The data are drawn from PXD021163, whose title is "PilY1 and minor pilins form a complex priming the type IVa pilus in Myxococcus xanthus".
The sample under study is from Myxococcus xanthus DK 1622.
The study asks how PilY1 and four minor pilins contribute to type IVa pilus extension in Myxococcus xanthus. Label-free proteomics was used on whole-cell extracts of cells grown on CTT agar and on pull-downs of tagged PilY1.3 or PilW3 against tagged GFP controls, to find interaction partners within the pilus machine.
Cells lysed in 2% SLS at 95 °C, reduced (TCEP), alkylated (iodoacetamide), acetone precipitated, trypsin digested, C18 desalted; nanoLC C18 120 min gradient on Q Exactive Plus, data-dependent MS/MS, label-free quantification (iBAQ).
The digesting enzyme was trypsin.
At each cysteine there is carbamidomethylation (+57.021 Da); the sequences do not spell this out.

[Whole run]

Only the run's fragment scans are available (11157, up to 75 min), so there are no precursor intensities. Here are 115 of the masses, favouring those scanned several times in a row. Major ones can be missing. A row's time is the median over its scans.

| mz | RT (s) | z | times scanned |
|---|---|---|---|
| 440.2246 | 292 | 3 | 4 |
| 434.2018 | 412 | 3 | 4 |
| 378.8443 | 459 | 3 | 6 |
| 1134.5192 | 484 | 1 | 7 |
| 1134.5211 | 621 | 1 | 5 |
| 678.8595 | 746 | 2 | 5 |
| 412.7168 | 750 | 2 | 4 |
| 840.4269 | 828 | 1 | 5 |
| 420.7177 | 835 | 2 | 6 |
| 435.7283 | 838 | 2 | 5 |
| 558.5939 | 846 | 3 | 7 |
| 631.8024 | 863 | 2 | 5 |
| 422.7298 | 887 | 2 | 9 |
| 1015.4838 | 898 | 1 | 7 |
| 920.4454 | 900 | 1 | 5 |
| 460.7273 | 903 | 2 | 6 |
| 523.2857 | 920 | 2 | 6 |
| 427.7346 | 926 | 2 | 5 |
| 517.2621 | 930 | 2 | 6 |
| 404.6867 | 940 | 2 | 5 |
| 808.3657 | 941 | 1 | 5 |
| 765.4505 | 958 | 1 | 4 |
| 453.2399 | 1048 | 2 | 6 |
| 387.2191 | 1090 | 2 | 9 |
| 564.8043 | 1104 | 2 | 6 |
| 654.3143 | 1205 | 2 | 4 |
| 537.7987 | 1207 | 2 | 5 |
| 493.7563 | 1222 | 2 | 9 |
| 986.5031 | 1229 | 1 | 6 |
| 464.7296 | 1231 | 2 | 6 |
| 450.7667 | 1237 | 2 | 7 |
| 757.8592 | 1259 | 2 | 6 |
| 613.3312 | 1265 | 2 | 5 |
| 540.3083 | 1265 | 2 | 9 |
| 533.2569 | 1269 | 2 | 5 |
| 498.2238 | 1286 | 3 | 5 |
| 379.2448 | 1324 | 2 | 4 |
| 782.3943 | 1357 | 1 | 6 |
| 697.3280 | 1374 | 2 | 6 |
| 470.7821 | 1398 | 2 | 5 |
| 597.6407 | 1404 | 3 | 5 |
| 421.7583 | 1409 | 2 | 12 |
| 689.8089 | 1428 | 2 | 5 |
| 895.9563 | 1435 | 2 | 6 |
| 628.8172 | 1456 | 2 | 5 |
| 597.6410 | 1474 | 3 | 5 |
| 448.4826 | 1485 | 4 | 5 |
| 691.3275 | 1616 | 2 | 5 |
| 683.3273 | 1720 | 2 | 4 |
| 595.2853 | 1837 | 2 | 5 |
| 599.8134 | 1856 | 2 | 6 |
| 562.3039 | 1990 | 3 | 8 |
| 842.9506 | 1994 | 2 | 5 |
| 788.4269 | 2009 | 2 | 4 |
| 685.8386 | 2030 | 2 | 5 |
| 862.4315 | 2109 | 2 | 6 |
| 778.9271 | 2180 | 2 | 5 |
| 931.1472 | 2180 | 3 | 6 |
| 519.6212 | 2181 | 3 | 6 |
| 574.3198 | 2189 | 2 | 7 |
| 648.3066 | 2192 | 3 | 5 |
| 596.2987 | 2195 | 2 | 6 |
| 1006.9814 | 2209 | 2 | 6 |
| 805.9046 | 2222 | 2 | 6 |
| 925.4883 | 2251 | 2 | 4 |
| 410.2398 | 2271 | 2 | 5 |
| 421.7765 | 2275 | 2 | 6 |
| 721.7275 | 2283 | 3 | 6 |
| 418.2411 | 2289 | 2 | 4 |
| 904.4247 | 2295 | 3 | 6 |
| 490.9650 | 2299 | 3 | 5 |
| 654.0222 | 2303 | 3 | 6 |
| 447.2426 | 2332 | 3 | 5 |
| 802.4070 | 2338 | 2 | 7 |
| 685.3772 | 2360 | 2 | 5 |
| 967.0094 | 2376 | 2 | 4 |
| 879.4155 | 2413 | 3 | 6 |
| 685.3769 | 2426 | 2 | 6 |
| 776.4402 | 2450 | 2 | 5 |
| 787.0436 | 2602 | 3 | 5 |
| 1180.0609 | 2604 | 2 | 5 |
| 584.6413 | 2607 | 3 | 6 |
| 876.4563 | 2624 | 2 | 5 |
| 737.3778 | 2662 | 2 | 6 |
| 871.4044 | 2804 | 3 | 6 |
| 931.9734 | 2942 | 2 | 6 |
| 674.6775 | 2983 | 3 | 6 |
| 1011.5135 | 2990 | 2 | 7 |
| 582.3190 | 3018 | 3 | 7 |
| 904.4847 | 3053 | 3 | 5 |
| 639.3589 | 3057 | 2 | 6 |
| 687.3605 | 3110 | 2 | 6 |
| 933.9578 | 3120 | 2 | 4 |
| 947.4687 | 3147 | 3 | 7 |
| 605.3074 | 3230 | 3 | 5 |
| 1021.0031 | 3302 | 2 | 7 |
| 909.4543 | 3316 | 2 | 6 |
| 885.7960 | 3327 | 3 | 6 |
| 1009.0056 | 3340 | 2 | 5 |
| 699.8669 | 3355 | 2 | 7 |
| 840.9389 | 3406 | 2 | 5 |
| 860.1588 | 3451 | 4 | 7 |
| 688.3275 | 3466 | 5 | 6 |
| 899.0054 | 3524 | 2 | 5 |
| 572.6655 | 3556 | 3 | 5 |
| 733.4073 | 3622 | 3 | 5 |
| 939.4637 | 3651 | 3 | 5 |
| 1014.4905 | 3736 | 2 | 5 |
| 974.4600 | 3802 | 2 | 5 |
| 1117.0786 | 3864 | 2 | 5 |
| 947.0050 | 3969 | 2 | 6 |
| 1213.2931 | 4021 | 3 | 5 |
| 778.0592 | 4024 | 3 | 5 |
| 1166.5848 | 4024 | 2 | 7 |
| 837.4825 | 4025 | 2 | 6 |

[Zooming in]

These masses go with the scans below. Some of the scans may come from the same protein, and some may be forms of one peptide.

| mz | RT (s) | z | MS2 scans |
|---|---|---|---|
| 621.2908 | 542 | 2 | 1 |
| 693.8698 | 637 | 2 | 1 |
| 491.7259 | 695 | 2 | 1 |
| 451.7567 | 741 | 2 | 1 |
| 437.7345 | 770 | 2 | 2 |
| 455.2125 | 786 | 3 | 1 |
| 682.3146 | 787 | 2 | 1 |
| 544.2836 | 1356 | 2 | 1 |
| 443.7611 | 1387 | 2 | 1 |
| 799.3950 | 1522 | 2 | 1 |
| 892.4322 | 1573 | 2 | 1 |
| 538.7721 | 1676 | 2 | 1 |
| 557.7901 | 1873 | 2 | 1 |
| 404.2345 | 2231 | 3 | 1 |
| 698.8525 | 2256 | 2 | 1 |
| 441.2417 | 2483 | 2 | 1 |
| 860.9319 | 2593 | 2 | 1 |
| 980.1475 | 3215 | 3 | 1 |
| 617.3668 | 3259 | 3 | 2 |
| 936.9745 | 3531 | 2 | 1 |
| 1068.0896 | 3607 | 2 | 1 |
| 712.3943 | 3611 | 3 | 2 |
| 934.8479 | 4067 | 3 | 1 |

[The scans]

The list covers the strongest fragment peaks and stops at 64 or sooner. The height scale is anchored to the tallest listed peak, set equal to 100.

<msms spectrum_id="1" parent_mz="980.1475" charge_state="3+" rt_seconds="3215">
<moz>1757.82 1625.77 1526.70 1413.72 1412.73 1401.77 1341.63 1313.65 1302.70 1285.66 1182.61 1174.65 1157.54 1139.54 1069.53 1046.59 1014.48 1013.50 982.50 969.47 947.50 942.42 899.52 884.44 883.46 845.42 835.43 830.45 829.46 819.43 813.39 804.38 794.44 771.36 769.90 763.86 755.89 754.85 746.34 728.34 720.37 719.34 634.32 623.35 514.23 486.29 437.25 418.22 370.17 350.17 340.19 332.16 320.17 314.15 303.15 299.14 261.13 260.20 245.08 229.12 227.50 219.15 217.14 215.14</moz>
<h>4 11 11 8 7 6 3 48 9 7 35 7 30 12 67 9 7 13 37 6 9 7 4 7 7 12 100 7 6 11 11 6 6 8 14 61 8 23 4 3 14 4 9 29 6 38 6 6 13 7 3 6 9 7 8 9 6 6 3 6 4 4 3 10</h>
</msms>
Identified fragments:
215.14 → a2+
229.12 → int(LD)
245.08 → int(DE)
299.14 → int(PSN)
314.15 → int(MLS-H2O)
332.16 → int(MLS)
350.17 → int(SVY)
370.17 → int(PSNA)
418.22 → y7++
437.25 → y3+
623.35 → y5+
719.34 → b14-H2O++
720.37 → y6-H2O+
728.34 → b14++
754.85 → b15-H2O++
763.86 → b15++
771.36 → b7+
804.38 → b16-H2O++
813.39 → b16++
835.43 → y7+
884.44 → b8+
982.50 → y8+
1069.53 → y9+
1139.54 → b11-H2O+
1157.54 → b11+
1182.61 → y10+
1313.65 → y11+
1341.63 → b13+
1412.73 → y12+
1413.72 → y12+ iso1
1526.70 → b15+
1625.77 → b16+
Peptide matches:
1) ELDEAGRIEGSPSNAVMLSFPDSVYVR (0.99)
Probable co-eluting peptide: YRPGEGGKPPIDTAVVQQFAATAVPELK, charge 3, m/z 980.53; its peaks: y2+ 260.20, b2+ 320.17, y4+ 486.29, b8+ 845.42, y9+ 899.52, y10+ 1046.59, y11+ 1174.65, y12+ 1302.70, y13+ 1401.77

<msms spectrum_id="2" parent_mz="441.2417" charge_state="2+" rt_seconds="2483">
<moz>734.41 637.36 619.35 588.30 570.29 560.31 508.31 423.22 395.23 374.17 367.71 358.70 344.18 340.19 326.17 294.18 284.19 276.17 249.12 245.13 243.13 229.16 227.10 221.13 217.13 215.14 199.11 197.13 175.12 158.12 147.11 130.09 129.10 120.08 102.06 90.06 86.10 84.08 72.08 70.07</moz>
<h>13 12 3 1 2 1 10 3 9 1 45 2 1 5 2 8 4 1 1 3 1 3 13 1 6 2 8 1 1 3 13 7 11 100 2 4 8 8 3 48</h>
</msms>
Identified fragments:
70.07 → P immonium
84.08 → K-NH3 immonium
86.10 → L/I immonium
102.06 → E immonium
120.08 → F immonium
129.10 → y1-H2O+
130.09 → y1-NH3+
147.11 → y1+
197.13 → int(IT-H2O)
199.11 → int(PE-CO)
215.14 → int(IT)
217.13 → a2+
221.13 → int(TF-CO)
227.10 → int(PE)
243.13 → int(EI)
245.13 → b2+
249.12 → int(TF)
276.17 → y2-H2O+
294.18 → y2+
340.19 → int(PEI)
358.70 → y6-H2O++
367.71 → y6++
374.17 → b3+
395.23 → y3+
508.31 → y4+
560.31 → a5+
570.29 → b5-H2O+
588.30 → b5+
619.35 → y5-H2O+
637.36 → y5+
734.41 → y6+
Peptide matches:
1) FPEITFK (0.99)

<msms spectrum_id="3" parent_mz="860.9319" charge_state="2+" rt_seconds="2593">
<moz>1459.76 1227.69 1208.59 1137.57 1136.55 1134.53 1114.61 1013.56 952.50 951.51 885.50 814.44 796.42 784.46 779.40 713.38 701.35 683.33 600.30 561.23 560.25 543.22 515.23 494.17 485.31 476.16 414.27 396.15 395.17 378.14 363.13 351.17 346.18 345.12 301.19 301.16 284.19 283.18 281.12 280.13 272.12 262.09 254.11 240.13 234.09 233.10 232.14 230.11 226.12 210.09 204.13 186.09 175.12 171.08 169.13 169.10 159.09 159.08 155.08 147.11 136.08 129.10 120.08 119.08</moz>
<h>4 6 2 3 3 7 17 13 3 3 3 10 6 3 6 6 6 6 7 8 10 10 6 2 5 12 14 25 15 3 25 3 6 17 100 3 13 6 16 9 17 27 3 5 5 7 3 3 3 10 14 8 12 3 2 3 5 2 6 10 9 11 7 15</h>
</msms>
Identified fragments:
129.10 → y1-H2O+
147.11 → y1+
155.08 → int(PG)
159.08 → int(TG)
204.13 → y2+
230.11 → int(TGA)
233.10 → int(TM)
234.09 → a2+
262.09 → b2+
283.18 → y3-H2O+
301.19 → y3+
345.12 → b3-H2O+
346.18 → int(TML)
363.13 → b3+
414.27 → y4+
476.16 → b4-H2O+
485.31 → y5+
494.17 → b4+
784.46 → y8+
885.50 → y9+
1013.56 → y11+
1114.61 → y12+
1227.69 → y13+
Peptide matches:
1) TCTMLTGATGELALPGK (0.99)

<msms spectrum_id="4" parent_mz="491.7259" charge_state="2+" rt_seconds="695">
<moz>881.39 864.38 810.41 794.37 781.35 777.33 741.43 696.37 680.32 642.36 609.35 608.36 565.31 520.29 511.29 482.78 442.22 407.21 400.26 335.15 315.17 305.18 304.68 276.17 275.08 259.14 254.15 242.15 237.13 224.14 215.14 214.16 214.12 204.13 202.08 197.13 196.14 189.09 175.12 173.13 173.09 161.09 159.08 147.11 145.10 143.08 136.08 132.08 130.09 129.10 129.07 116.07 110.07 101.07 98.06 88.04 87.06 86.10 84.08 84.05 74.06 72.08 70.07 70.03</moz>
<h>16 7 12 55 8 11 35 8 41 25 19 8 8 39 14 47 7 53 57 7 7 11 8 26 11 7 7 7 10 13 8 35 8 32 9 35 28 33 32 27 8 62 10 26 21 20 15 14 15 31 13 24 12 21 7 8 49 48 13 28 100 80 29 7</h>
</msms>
Identified fragments:
74.06 → a1+
86.10 → L/I immonium
87.06 → N immonium
161.09 → a2+
175.12 → y1+
189.09 → b2+
259.14 → y2-NH3+
276.17 → y2+
407.21 → y3+
520.29 → y4+
680.32 → y5+
777.33 → y6-NH3+
794.37 → y6+
864.38 → y7-NH3+
881.39 → y7+
Peptide matches:
1) TSNCLMTR (0.99)

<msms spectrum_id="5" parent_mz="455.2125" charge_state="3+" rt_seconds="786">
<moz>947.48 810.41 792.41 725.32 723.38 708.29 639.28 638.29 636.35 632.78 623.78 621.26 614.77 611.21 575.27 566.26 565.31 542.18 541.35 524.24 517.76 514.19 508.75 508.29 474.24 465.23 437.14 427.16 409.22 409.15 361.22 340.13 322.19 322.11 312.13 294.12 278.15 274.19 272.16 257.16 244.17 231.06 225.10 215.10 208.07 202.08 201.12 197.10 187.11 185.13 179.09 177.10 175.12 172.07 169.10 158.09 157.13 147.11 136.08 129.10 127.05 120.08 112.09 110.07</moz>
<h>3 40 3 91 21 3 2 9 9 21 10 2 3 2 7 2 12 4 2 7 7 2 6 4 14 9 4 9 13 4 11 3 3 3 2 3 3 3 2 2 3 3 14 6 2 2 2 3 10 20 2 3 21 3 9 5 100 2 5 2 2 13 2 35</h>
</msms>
Identified fragments:
110.07 → H immonium
112.09 → R-NH3 immonium
120.08 → F immonium
158.09 → y1-NH3+
175.12 → y1+
187.11 → a2+
197.10 → int(SH-CO)
215.10 → b2+
225.10 → int(SH)
231.06 → int(DD)
257.16 → y2-NH3+
274.19 → y2+
294.12 → int(SHS-H2O)
312.13 → int(SHS)
322.11 → int(DSH-H2O)
340.13 → int(DSH)
361.22 → y3+
427.16 → int(DSHS)
465.23 → y9-H2O++
474.24 → y9++
508.29 → y4+
508.75 → y10-H2O++
517.76 → y10++
565.31 → y5+
566.26 → y11-H2O++
575.27 → y11++
623.78 → y12-H2O++
632.78 → y12++
636.35 → y6+
723.38 → y7+
792.41 → y8-H2O+
810.41 → y8+
947.48 → y9+
Peptide matches:
1) VDDSHSSAGFSVR (0.99)

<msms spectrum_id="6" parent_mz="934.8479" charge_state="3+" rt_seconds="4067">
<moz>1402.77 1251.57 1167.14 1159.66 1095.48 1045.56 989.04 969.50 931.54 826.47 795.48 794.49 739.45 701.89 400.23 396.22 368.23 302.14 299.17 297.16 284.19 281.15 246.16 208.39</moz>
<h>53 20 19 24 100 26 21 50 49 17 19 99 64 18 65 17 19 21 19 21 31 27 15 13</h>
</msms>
Identified fragments:
299.17 → b3+
302.14 → int(TAE)
400.23 → b4+
701.89 → y13++
794.49 → y7+
826.47 → b8+
931.54 → y8+
989.04 → y19++
1045.56 → y20++
1159.66 → y10+
1402.77 → y13+
Peptide matches:
1) AVQTAELLAEAFGVSGVEVHPALLPQR (0.90)

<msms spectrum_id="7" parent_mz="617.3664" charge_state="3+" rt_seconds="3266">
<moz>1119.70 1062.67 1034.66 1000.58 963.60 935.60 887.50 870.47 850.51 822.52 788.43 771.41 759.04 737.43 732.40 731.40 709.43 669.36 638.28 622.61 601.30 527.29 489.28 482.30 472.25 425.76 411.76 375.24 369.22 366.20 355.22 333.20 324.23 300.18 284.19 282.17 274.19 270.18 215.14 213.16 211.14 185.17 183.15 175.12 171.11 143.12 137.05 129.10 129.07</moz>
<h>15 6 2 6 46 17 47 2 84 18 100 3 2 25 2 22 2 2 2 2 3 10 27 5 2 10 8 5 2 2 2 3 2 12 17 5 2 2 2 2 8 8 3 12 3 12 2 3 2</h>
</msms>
Identified fragments:
129.07 → b2+
143.12 → int(GI-CO)
171.11 → int(GI)
175.12 → y1+
183.15 → int(PL-CO)
185.17 → int(IV-CO)
211.14 → int(PL)
213.16 → int(IV)
270.18 → int(IVG)
274.19 → y2+
324.23 → int(PLI)
366.20 → y6++
369.22 → b7++
375.24 → y3+
425.76 → b8++
472.25 → y4-NH3+
482.30 → b9++
489.28 → y4+
527.29 → b5+
601.30 → y5-NH3+
709.43 → a7+
731.40 → y6+
737.43 → b7+
771.41 → y7-NH3+
788.43 → y7+
822.52 → a8+
850.51 → b8+
870.47 → y8-NH3+
887.50 → y8+
935.60 → a9+
963.60 → b9+
1000.58 → y9+
1062.67 → b10+
1119.70 → b11+
Peptide matches:
1) AGELRPLIIVGIENTVR (0.70)
2) AGELRPLILVGIENTVR (0.30)
These differ only by I and L, which have the same mass.

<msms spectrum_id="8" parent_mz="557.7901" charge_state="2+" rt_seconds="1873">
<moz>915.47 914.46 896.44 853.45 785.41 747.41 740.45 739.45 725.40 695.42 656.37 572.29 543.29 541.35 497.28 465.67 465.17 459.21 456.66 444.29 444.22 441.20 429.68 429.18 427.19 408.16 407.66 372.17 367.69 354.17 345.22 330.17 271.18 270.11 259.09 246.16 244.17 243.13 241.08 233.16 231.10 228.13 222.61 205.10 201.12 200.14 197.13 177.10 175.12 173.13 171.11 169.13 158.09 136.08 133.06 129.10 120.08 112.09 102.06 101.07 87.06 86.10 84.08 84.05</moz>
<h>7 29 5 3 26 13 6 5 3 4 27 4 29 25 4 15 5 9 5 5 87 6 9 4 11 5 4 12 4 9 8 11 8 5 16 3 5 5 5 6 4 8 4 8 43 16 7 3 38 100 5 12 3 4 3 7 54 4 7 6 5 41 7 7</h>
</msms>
Identified fragments:
84.05 → E-H2O immonium
86.10 → L/I immonium
102.06 → E immonium
112.09 → R-NH3 immonium
158.09 → y1-NH3+
169.13 → int(VP-CO)
173.13 → a2+
175.12 → y1+
197.13 → int(VP)
201.12 → b2+
231.10 → int(EE-CO)
241.08 → int(EE-H2O)
243.13 → int(LE)
259.09 → int(EE)
270.11 → int(PGD)
330.17 → b3+
354.17 → int(LEE-H2O)
372.17 → int(LEE)
427.19 → y4-NH3+
441.20 → b4-H2O+
444.22 → y4+
459.21 → b4+
543.29 → y5+
572.29 → b5+
656.37 → y6+
785.41 → y7+
896.44 → y8-H2O+
914.46 → y8+
Peptide matches:
1) SLEELVPGDR (0.99)

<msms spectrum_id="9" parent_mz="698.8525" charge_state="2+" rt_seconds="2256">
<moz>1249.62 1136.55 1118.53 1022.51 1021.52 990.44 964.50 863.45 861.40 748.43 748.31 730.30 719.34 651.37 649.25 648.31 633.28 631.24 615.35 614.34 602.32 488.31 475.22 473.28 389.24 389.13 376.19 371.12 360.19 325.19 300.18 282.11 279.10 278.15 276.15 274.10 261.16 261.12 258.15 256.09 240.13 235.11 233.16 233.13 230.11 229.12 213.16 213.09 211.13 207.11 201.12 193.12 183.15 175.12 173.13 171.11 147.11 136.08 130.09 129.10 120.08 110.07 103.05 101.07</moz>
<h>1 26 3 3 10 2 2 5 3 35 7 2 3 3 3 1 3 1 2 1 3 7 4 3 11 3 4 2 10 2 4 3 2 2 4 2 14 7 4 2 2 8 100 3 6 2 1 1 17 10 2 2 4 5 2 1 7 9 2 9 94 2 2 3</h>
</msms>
Identified fragments:
120.08 → F immonium
129.10 → y1-H2O+
130.09 → y1-NH3+
136.08 → Y immonium
147.11 → y1+
201.12 → int(ID-CO)
213.09 → int(DP)
213.16 → int(VL)
229.12 → int(ID)
233.13 → int(PY-CO)
233.16 → a2+
256.09 → int(DGT-H2O)
258.15 → y2-H2O+
261.12 → int(PY)
261.16 → b2+
274.10 → int(DGT)
276.15 → y2+
360.19 → int(PYV)
376.19 → b3+
389.13 → int(DGTD)
389.24 → y3+
473.28 → int(PYVL)
475.22 → int(DPYV)
488.31 → y4+
602.32 → int(PYVLE)
651.37 → y5+
748.43 → y6+
863.45 → y7+
964.50 → y8+
1021.52 → y9+
1118.53 → y10-H2O+
1136.55 → y10+
1249.62 → y11+
Peptide matches:
1) FIDGTDPYVLEK (0.99)

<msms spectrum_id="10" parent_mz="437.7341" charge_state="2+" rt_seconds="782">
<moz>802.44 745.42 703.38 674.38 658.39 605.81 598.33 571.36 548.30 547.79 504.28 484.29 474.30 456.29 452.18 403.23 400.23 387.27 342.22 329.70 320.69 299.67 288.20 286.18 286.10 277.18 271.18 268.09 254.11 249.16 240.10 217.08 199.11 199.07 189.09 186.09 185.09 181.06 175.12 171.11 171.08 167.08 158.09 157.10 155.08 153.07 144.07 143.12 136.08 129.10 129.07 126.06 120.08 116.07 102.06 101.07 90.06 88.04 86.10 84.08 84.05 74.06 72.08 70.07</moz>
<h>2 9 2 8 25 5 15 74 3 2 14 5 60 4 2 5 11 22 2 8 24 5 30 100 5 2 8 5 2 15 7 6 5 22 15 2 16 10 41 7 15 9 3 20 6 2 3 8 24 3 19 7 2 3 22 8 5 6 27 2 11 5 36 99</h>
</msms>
Identified fragments:
70.07 → P immonium
72.08 → V immonium
84.05 → E-H2O immonium
86.10 → L/I immonium
102.06 → a1+
157.10 → int(SP-CO)
158.09 → y1-NH3+
167.08 → int(SP-H2O)
175.12 → y1+
185.09 → int(SP)
189.09 → a2+
199.07 → b2-H2O+
217.08 → b2+
271.18 → y2-NH3+
277.18 → y5-H2O++
286.10 → b3-H2O+
286.18 → y5++
288.20 → y2+
320.69 → y6-H2O++
329.70 → y6++
387.27 → y3+
456.29 → y4-H2O+
474.30 → y4+
571.36 → y5+
658.39 → y6+
745.42 → y7+
Peptide matches:
1) ESSPSVLR (0.99)

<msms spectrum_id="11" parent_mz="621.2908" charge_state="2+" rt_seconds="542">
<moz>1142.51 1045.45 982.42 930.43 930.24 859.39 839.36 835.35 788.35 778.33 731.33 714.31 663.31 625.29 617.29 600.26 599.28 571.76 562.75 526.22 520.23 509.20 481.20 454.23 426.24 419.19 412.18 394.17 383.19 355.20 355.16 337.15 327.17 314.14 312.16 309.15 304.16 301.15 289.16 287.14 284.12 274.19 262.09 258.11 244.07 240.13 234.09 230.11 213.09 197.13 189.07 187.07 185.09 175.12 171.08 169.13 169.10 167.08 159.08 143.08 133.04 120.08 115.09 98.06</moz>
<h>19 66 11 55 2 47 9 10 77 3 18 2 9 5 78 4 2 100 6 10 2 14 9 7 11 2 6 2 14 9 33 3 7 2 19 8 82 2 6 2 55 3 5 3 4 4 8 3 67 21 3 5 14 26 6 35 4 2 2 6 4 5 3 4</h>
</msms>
Identified fragments:
115.09 → int(AA-CO)
143.08 → int(AA)
159.08 → int(DA-CO)
169.13 → a2+
175.12 → y1+
185.09 → int(PD-CO)
187.07 → int(DA)
197.13 → b2+
213.09 → int(PD)
258.11 → int(DAA)
284.12 → int(PDA)
287.14 → y2-NH3+
304.16 → y2+
312.16 → b3+
355.16 → int(PDAA)
355.20 → a4+
383.19 → b4+
412.18 → int(PDAAG)
419.19 → y3+
426.24 → a5+
454.23 → b5+
520.23 → y4+
526.22 → int(PDAAGN)
562.75 → y11-H2O++
571.76 → y11++
599.28 → y5-H2O+
600.26 → y5-NH3+
617.29 → y5+
625.29 → b7+
714.31 → y6-NH3+
731.33 → y6+
788.35 → y7+
859.39 → y8+
930.43 → y9+
1045.45 → y10+
1142.51 → y11+
Peptide matches:
1) VPDAAGNPTDER (0.99)
Probable co-eluting peptide: CTFGDGGEGSTR, charge 2, m/z 622.25; its peaks: b2+ 262.09, y7+ 663.31, y8+ 778.33, y9+ 835.35, y10+ 982.42

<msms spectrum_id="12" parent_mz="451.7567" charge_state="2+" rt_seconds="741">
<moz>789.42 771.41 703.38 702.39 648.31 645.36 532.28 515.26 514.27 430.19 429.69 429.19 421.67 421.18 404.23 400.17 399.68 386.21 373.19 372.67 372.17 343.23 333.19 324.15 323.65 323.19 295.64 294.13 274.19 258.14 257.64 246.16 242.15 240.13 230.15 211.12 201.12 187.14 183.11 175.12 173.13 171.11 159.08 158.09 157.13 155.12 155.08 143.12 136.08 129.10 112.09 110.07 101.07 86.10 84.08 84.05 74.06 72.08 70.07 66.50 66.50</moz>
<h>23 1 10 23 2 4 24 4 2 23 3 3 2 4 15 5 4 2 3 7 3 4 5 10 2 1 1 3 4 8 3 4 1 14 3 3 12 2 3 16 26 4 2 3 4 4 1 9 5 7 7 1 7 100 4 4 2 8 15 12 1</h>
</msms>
Identified fragments:
84.05 → Q-NH3 immonium
86.10 → L/I immonium
101.07 → Q immonium
112.09 → R-NH3 immonium
143.12 → int(GL-CO)
158.09 → y1-NH3+
159.08 → int(AS)
171.11 → int(GL)
173.13 → a2+
175.12 → y1+
183.11 → b2-H2O+
201.12 → b2+
230.15 → a3+
240.13 → b3-H2O+
242.15 → int(LQ)
246.16 → y2+
257.64 → y5-H2O++
258.14 → b3+
323.19 → y6++
333.19 → y3+
404.23 → y4+
514.27 → y5-H2O+
515.26 → y5-NH3+
532.28 → y5+
645.36 → y6+
702.39 → y7+
771.41 → y8-H2O+
789.42 → y8+
Peptide matches:
1) LSGLQASAR (0.99)

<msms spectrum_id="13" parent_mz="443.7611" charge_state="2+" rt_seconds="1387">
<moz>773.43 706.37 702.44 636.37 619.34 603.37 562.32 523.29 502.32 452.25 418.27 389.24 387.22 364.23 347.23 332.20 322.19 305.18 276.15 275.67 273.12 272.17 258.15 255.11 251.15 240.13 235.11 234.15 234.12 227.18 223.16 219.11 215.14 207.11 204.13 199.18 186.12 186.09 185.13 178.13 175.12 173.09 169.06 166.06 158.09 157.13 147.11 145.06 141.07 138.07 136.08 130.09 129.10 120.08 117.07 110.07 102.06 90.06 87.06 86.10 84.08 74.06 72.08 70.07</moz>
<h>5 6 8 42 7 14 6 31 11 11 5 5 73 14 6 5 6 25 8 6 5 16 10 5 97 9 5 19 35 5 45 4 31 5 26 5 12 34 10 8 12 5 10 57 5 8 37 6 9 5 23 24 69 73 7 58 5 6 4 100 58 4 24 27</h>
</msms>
Identified fragments:
74.06 → T immonium
84.08 → K-NH3 immonium
86.10 → L/I immonium
110.07 → H immonium
120.08 → F immonium
129.10 → y1-H2O+
130.09 → y1-NH3+
147.11 → y1+
157.13 → int(IA-CO)
185.13 → int(IA)
186.12 → y2-H2O+
204.13 → y2+
219.11 → int(AF)
223.16 → a2+
251.15 → b2+
305.18 → y3+
322.19 → int(HIA)
332.20 → int(IAF)
364.23 → b3+
387.22 → y7++
452.25 → y4+
523.29 → y5+
619.34 → y6-NH3+
636.37 → y6+
773.43 → y7+
Peptide matches:
1) IHIAFTGK (0.99)
Probable co-eluting peptide: ANVTLLEK, charge 2, m/z 444.26; its peaks: b2+ 186.09, y2+ 276.15, y3+ 389.24, y4+ 502.32, y5+ 603.37, y6+ 702.44

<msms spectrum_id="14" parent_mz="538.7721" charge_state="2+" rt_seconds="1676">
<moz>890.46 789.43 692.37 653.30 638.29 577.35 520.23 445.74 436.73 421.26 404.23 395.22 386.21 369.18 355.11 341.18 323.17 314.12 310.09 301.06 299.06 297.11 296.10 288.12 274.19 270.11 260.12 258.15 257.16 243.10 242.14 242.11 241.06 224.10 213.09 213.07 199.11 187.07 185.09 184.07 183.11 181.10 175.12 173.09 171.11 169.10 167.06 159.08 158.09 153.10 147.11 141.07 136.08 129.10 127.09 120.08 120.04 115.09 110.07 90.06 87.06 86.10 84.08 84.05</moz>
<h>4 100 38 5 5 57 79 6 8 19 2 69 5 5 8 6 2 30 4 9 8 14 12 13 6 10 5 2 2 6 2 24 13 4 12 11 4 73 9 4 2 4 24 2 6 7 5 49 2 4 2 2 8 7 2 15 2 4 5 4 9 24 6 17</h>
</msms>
Identified fragments:
120.08 → F immonium
158.09 → y1-NH3+
159.08 → a2+
171.11 → int(TP-CO)
173.09 → int(AT)
175.12 → y1+
181.10 → int(TP-H2O)
185.09 → int(PD-CO)
187.07 → b2+
199.11 → int(TP)
213.09 → int(PD)
257.16 → y2-NH3+
260.12 → a3+
270.11 → b3-H2O+
274.19 → y2+
288.12 → b3+
369.18 → int(PDGV)
386.21 → y7-H2O++
395.22 → y7++
404.23 → y3-NH3+
421.26 → y3+
436.73 → y8-H2O++
445.74 → y8++
577.35 → y5+
692.37 → y6+
789.43 → y7+
890.46 → y8+
Peptide matches:
1) DATPDGVFVR (0.99)

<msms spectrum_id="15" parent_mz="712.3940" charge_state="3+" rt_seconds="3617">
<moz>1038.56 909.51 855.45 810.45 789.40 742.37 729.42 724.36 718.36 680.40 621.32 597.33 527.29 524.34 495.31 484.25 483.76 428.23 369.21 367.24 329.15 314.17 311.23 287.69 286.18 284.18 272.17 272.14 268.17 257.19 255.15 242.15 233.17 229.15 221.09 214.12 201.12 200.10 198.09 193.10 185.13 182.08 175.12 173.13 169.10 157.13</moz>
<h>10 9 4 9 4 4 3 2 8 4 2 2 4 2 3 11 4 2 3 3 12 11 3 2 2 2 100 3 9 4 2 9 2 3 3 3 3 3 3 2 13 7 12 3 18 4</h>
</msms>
Identified fragments:
157.13 → a2+
173.13 → int(TV-CO)
175.12 → y1+
185.13 → b2+
200.10 → int(AQ)
201.12 → int(TV)
214.12 → int(VN)
255.15 → y2-NH3+
272.17 → y2+
286.18 → a3+
314.17 → b3+
484.25 → y4+
597.33 → y5+
680.40 → b7-H2O+
810.45 → y7+
909.51 → y8+
1038.56 → y9+
Peptide matches:
1) IAELATVAQSIEVVNLPDPR (0.90)

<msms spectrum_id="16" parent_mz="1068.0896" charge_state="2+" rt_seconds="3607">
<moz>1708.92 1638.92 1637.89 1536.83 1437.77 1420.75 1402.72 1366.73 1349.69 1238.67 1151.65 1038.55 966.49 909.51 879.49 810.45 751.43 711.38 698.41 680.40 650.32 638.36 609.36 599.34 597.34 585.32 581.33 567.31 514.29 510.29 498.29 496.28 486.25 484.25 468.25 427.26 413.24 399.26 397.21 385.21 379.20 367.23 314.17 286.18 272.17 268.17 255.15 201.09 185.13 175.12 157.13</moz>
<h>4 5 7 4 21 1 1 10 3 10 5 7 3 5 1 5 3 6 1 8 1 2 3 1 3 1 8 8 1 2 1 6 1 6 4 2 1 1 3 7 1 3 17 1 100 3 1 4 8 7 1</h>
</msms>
Same neutral mass as scan 15, in a different charge state and at about the same time. The peaks in common include scan 15's b3+, y1+, y2+, y4+, y5+, y7+, y8+ and y9+.
Identified fragments:
157.13 → a2+
175.12 → y1+
185.13 → b2+
201.09 → int(AE)
255.15 → y2-NH3+
272.17 → y2+
286.18 → a3+
314.17 → b3+
385.21 → int(AELA)
399.26 → a4+
427.26 → b4+
484.25 → y4+
498.29 → b5+
567.31 → y10-H2O++
581.33 → b6-H2O+
597.34 → y5+
599.34 → b6+
680.40 → b7-H2O+
698.41 → b7+
711.38 → y6+
751.43 → b8-H2O+
810.45 → y7+
879.49 → b9-H2O+
909.51 → y8+
1038.55 → y9+
1151.65 → y10+
1238.67 → y11+
1349.69 → y12-NH3+
1366.73 → y12+
1420.75 → y13-NH3+
1437.77 → y13+
1536.83 → y14+
1637.89 → y15+
1708.92 → y16+
Peptide matches:
1) IAELATVAQSIEVVNLPDPR (0.99)

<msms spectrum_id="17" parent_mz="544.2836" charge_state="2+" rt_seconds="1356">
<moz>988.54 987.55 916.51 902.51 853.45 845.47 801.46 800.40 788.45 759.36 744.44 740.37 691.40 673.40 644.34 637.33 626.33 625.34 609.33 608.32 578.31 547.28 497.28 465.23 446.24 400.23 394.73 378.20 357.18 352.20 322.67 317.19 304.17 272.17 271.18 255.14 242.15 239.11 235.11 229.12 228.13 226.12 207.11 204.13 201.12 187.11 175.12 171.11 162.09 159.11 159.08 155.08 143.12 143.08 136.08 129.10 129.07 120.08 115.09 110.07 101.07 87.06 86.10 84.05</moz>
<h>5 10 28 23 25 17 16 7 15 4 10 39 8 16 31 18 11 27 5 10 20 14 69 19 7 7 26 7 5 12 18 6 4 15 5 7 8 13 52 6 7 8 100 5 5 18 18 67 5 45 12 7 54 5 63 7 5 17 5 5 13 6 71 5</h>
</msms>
Identified fragments:
84.05 → Q-NH3 immonium
86.10 → L/I immonium
101.07 → Q immonium
120.08 → F immonium
175.12 → y1+
207.11 → a2+
226.12 → int(PGA)
235.11 → b2+
255.14 → y2-NH3+
272.17 → y2+
357.18 → int(IDQ)
400.23 → y4+
497.28 → y5+
608.32 → y6-NH3+
625.34 → y6+
740.37 → y7+
853.45 → y8+
Peptide matches:
1) SFIDQPGAPR (0.85)
2) SFLDQPGAPR (0.05)
These differ only by I and L, which have the same mass.
Probable co-eluting peptide: VAAGPLLSSSGK, charge 2, m/z 543.81; its peaks: b2+ 171.11, y2+ 204.13, b3+ 242.15, y4+ 378.20, y5+ 465.23, y6+ 578.31, y7+ 691.40, y8+ 788.45, y9+ 845.47, y10+ 916.51, y11+ 987.55

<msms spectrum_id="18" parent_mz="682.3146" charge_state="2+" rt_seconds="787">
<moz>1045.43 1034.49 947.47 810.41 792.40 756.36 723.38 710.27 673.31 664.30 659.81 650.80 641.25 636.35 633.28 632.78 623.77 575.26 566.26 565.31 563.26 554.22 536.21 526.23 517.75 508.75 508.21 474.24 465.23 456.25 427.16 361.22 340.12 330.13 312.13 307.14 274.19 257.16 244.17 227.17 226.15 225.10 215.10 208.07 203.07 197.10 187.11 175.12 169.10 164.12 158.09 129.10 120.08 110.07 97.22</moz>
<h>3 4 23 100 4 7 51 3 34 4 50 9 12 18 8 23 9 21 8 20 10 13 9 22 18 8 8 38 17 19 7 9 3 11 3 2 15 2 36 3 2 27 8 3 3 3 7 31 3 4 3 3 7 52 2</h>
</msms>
The same neutral mass as scan 5, in a different charge state and at about the same time. The peaks in common include scan 5's y6+, y7+, y8+, y9+, y9++, y10++, y11++ and y12++.
Identified fragments:
110.07 → H immonium
120.08 → F immonium
158.09 → y1-NH3+
175.12 → y1+
187.11 → a2+
197.10 → int(SH-CO)
203.07 → int(DS)
215.10 → b2+
225.10 → int(SH)
257.16 → y2-NH3+
274.19 → y2+
312.13 → int(SHS)
330.13 → b3+
340.12 → int(DSH)
361.22 → y3+
427.16 → int(DSHS)
465.23 → y9-H2O++
474.24 → y9++
508.75 → y10-H2O++
517.75 → y10++
526.23 → a5+
536.21 → b5-H2O+
554.22 → b5+
565.31 → y5+
566.26 → y11-H2O++
575.26 → y11++
623.77 → y12-H2O++
632.78 → y12++
636.35 → y6+
641.25 → b6+
673.31 → p-H2O++
710.27 → b7-H2O+
723.38 → y7+
792.40 → y8-H2O+
810.41 → y8+
947.47 → y9+
1034.49 → y10+
Peptide matches:
1) VDDSHSSAGFSVR (0.99)

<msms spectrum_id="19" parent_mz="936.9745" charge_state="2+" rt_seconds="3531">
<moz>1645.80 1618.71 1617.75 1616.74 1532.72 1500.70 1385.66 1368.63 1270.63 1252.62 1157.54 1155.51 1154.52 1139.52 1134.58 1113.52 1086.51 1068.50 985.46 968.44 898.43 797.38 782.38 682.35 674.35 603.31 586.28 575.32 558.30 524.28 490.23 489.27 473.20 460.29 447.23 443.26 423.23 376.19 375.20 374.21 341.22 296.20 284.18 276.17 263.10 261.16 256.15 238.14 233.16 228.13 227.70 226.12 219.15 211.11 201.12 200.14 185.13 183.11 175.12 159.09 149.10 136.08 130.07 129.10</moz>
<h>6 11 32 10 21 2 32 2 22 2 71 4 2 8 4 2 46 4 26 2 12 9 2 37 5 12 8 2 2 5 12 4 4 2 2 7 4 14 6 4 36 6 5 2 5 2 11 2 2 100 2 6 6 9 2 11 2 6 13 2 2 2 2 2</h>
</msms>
Identified fragments:
175.12 → y1+
185.13 → int(IA)
200.14 → a2+
211.11 → b2-NH3+
228.13 → b2+
233.16 → int(LF-CO)
261.16 → int(LF)
263.10 → int(FD)
276.17 → y2+
341.22 → b3+
375.20 → int(NLF)
376.19 → int(LFD)
423.23 → y3+
447.23 → int(FDIA)
489.27 → int(LFDI)
490.23 → int(NLFD)
524.28 → y4+
575.32 → a5+
586.28 → b5-NH3+
603.31 → b5+
682.35 → y6+
797.38 → y7+
898.43 → y8+
985.46 → y9+
1068.50 → y10-H2O+
1086.51 → y10+
1157.54 → y11+
1252.62 → y12-H2O+
1270.63 → y12+
1368.63 → y13-NH3+
1385.66 → y13+
1532.72 → y14+
1645.80 → y15+
Peptide matches:
1) INLFDIATSTDGTTFTR (0.99)

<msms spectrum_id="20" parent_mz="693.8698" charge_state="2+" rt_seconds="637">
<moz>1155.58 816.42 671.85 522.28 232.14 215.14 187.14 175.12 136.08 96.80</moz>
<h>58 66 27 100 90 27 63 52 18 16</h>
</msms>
Identified fragments:
175.12 → y1+
187.14 → a2+
215.14 → b2+
232.14 → y2+
522.28 → y10++
816.42 → y8+
Peptide matches:
1) TLEARPVTASEGR (0.90)

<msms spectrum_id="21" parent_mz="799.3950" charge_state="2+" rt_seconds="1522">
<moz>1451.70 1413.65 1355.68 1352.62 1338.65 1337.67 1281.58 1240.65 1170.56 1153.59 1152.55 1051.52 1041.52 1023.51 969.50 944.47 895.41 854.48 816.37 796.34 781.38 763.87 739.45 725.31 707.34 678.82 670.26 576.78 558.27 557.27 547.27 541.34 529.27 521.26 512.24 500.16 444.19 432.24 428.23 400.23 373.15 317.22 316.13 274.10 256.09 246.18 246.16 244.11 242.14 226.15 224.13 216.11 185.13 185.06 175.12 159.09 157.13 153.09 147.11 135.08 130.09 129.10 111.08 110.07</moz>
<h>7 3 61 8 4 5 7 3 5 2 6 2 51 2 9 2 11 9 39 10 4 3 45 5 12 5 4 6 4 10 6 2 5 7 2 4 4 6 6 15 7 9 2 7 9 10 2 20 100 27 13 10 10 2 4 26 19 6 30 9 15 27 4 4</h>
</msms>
Identified fragments:
129.10 → y1-H2O+
130.09 → y1-NH3+
147.11 → y1+
157.13 → a2+
159.09 → W immonium
185.13 → b2+
216.11 → int(GW-CO)
226.15 → int(PK)
244.11 → int(GW)
246.18 → y2+
316.13 → int(WE)
317.22 → y3+
373.15 → int(GWE)
400.23 → a4+
428.23 → b4+
432.24 → y4+
500.16 → int(PGDDD)
521.26 → y10++
529.27 → a5+
547.27 → y5+
557.27 → b5+
576.78 → y11-H2O++
678.82 → y12++
707.34 → y13++
763.87 → y14++
816.37 → y8+
944.47 → y9+
1023.51 → y10-H2O+
1041.52 → y10+
1051.52 → b10+
1152.55 → y11-H2O+
1170.56 → y11+
1281.58 → b12+
1338.65 → y12-H2O+
1352.62 → b13+
1413.65 → y13+
1451.70 → b14+
Peptide matches:
1) ALGWEPKPGDDDAVK (0.99)

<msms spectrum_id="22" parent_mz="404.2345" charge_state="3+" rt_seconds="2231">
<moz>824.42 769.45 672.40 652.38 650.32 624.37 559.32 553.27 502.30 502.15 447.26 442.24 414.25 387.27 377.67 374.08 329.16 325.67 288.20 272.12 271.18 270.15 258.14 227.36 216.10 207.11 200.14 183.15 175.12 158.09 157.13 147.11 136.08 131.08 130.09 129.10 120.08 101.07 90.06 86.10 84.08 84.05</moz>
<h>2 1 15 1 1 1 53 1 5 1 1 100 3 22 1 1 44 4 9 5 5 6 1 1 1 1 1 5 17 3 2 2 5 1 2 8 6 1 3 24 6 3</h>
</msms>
Identified fragments:
86.10 → L/I immonium
158.09 → y1-NH3+
175.12 → y1+
270.15 → b5++
271.18 → y2-NH3+
272.12 → int(GDV)
288.20 → y2+
329.16 → b3+
387.27 → y3+
414.25 → a4+
442.24 → b4+
502.30 → y4+
559.32 → y5+
652.38 → b6+
672.40 → y6+
Peptide matches:
1) RGDLPLGDVLR (0.99)

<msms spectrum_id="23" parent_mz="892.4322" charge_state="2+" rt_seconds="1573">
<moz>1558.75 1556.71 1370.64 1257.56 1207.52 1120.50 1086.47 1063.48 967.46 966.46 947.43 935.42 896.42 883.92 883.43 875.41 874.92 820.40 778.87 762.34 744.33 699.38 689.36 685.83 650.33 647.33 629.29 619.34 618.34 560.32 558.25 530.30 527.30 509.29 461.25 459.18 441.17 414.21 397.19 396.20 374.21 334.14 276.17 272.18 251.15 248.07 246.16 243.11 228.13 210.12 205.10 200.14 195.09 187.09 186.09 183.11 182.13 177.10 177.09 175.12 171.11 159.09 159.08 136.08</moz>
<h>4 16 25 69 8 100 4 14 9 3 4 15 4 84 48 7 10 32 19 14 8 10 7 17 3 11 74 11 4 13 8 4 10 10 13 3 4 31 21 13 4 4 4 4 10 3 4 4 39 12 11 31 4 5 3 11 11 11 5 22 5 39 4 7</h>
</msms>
Identified fragments:
159.09 → W immonium
175.12 → y1+
186.09 → int(GQ)
195.09 → int(HG)
200.14 → a2+
210.12 → b2-H2O+
228.13 → b2+
246.16 → y2+
251.15 → int(LH)
374.21 → y3+
396.20 → b3-H2O+
397.19 → b3-NH3+
414.21 → b3+
461.25 → y4+
509.29 → b4-H2O+
527.30 → b4+
560.32 → y5+
629.29 → y11++
647.33 → b5-NH3+
685.83 → y12++
689.36 → y6+
778.87 → y13++
820.40 → y7+
883.43 → p-H2O++
883.92 → p-NH3++
935.42 → y8+
947.43 → b8-NH3+
1063.48 → y9+
1120.50 → y10+
1207.52 → b10-NH3+
1257.56 → y11+
1370.64 → y12+
1556.71 → y13+
Peptide matches:
1) QVWLHGQDMEVSQAR (0.99)

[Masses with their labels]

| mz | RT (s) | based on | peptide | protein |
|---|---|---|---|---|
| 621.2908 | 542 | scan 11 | VPDAAGNPTDER | Lipoprotein (Q1D5A1) |
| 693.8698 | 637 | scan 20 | TLEARPVTASEGR | Aminopeptidase (Q1DD17) |
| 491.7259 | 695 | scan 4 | TSNCLMTR | LysM domain protein (Q1D813) |
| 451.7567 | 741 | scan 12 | LSGLQASAR | Tetratricopeptide repeat protein (Q1CX67) |
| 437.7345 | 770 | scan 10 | ESSPSVLR | Esterase (Q1CZI2) |
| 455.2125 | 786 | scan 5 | VDDSHSSAGFSVR | YceI-like family protein (Q1D009) |
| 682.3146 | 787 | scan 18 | VDDSHSSAGFSVR | YceI-like family protein (Q1D009) |
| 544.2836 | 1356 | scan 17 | SFIDQPGAPR | Aminopeptidase (Q1DD17) |
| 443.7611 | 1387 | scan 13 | IHIAFTGK | Aminopeptidase (Q1DD17) |
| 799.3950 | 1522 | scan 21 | ALGWEPKPGDDDAVK | Aminopeptidase (Q1DD17) |
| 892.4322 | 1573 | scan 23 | QVWLHGQDMEVSQAR | Aminopeptidase (Q1DD17) |
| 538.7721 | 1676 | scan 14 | DATPDGVFVR | Lipoprotein (Q1D5A1) |
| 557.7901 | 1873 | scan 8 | SLEELVPGDR | LysM domain protein (Q1D813) |
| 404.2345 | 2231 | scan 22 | RGDLPLGDVLR | Aminopeptidase (Q1DD17) |
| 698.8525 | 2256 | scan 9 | FIDGTDPYVLEK | Lipoprotein (Q1D5A1) |
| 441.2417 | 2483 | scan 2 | FPEITFK | YceI-like family protein (Q1D009) |
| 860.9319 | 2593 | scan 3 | TCTMLTGATGELALPGK | Aminopeptidase (Q1DD17) |
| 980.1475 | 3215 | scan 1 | ELDEAGRIEGSPSNAVMLSFPDSVYVR | LysM domain protein (Q1D813) |
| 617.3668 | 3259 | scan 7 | AGELRPLIIVGIENTVR (I or L uncertain) | Esterase (Q1CZI2) |
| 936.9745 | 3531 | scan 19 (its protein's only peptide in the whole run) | INLFDIATSTDGTTFTR | F5/8 type C domain protein (Q1DEW2) (rests on one peptide) |
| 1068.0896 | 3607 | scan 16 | IAELATVAQSIEVVNLPDPR | Lipoprotein (Q1D5A1) |
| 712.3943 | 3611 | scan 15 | IAELATVAQSIEVVNLPDPR | Lipoprotein (Q1D5A1) |
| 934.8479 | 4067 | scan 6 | AVQTAELLAEAFGVSGVEVHPALLPQR | Phosphoglycerate mutase family protein (Q1D331) |

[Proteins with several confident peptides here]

- Scans 1, 4 and 8: 3 peptides of LysM domain protein (MXAN_3001, Q1D813). These scans cover residues 186-212 and 381-398 of its 411 residues.
- Scans 2, 5 and 18: 2 peptides of YceI-like family protein (MXAN_5877, Q1D009). These scans cover residues 26-38 and 99-105 of its 204 residues.
- Scans 3, 13, 17, 20, 21, 22 and 23: 7 peptides of Aminopeptidase (MXAN_1197, Q1DD17). These scans cover residues 82-96, 103-115, 131-138, 479-488, 540-556, 610-620 and 671-685 of its 901 residues.
- Scans 7 and 10: 2 peptides of Esterase (MXAN_6056, Q1CZI2). These scans cover residues 102-118 and 272-279 of its 292 residues.
- Scans 9, 11, 14, 15 and 16: 4 peptides of Lipoprotein (MXAN_3992, Q1D5A1). These scans cover residues 143-166, 296-305 and 348-367 of its 426 residues.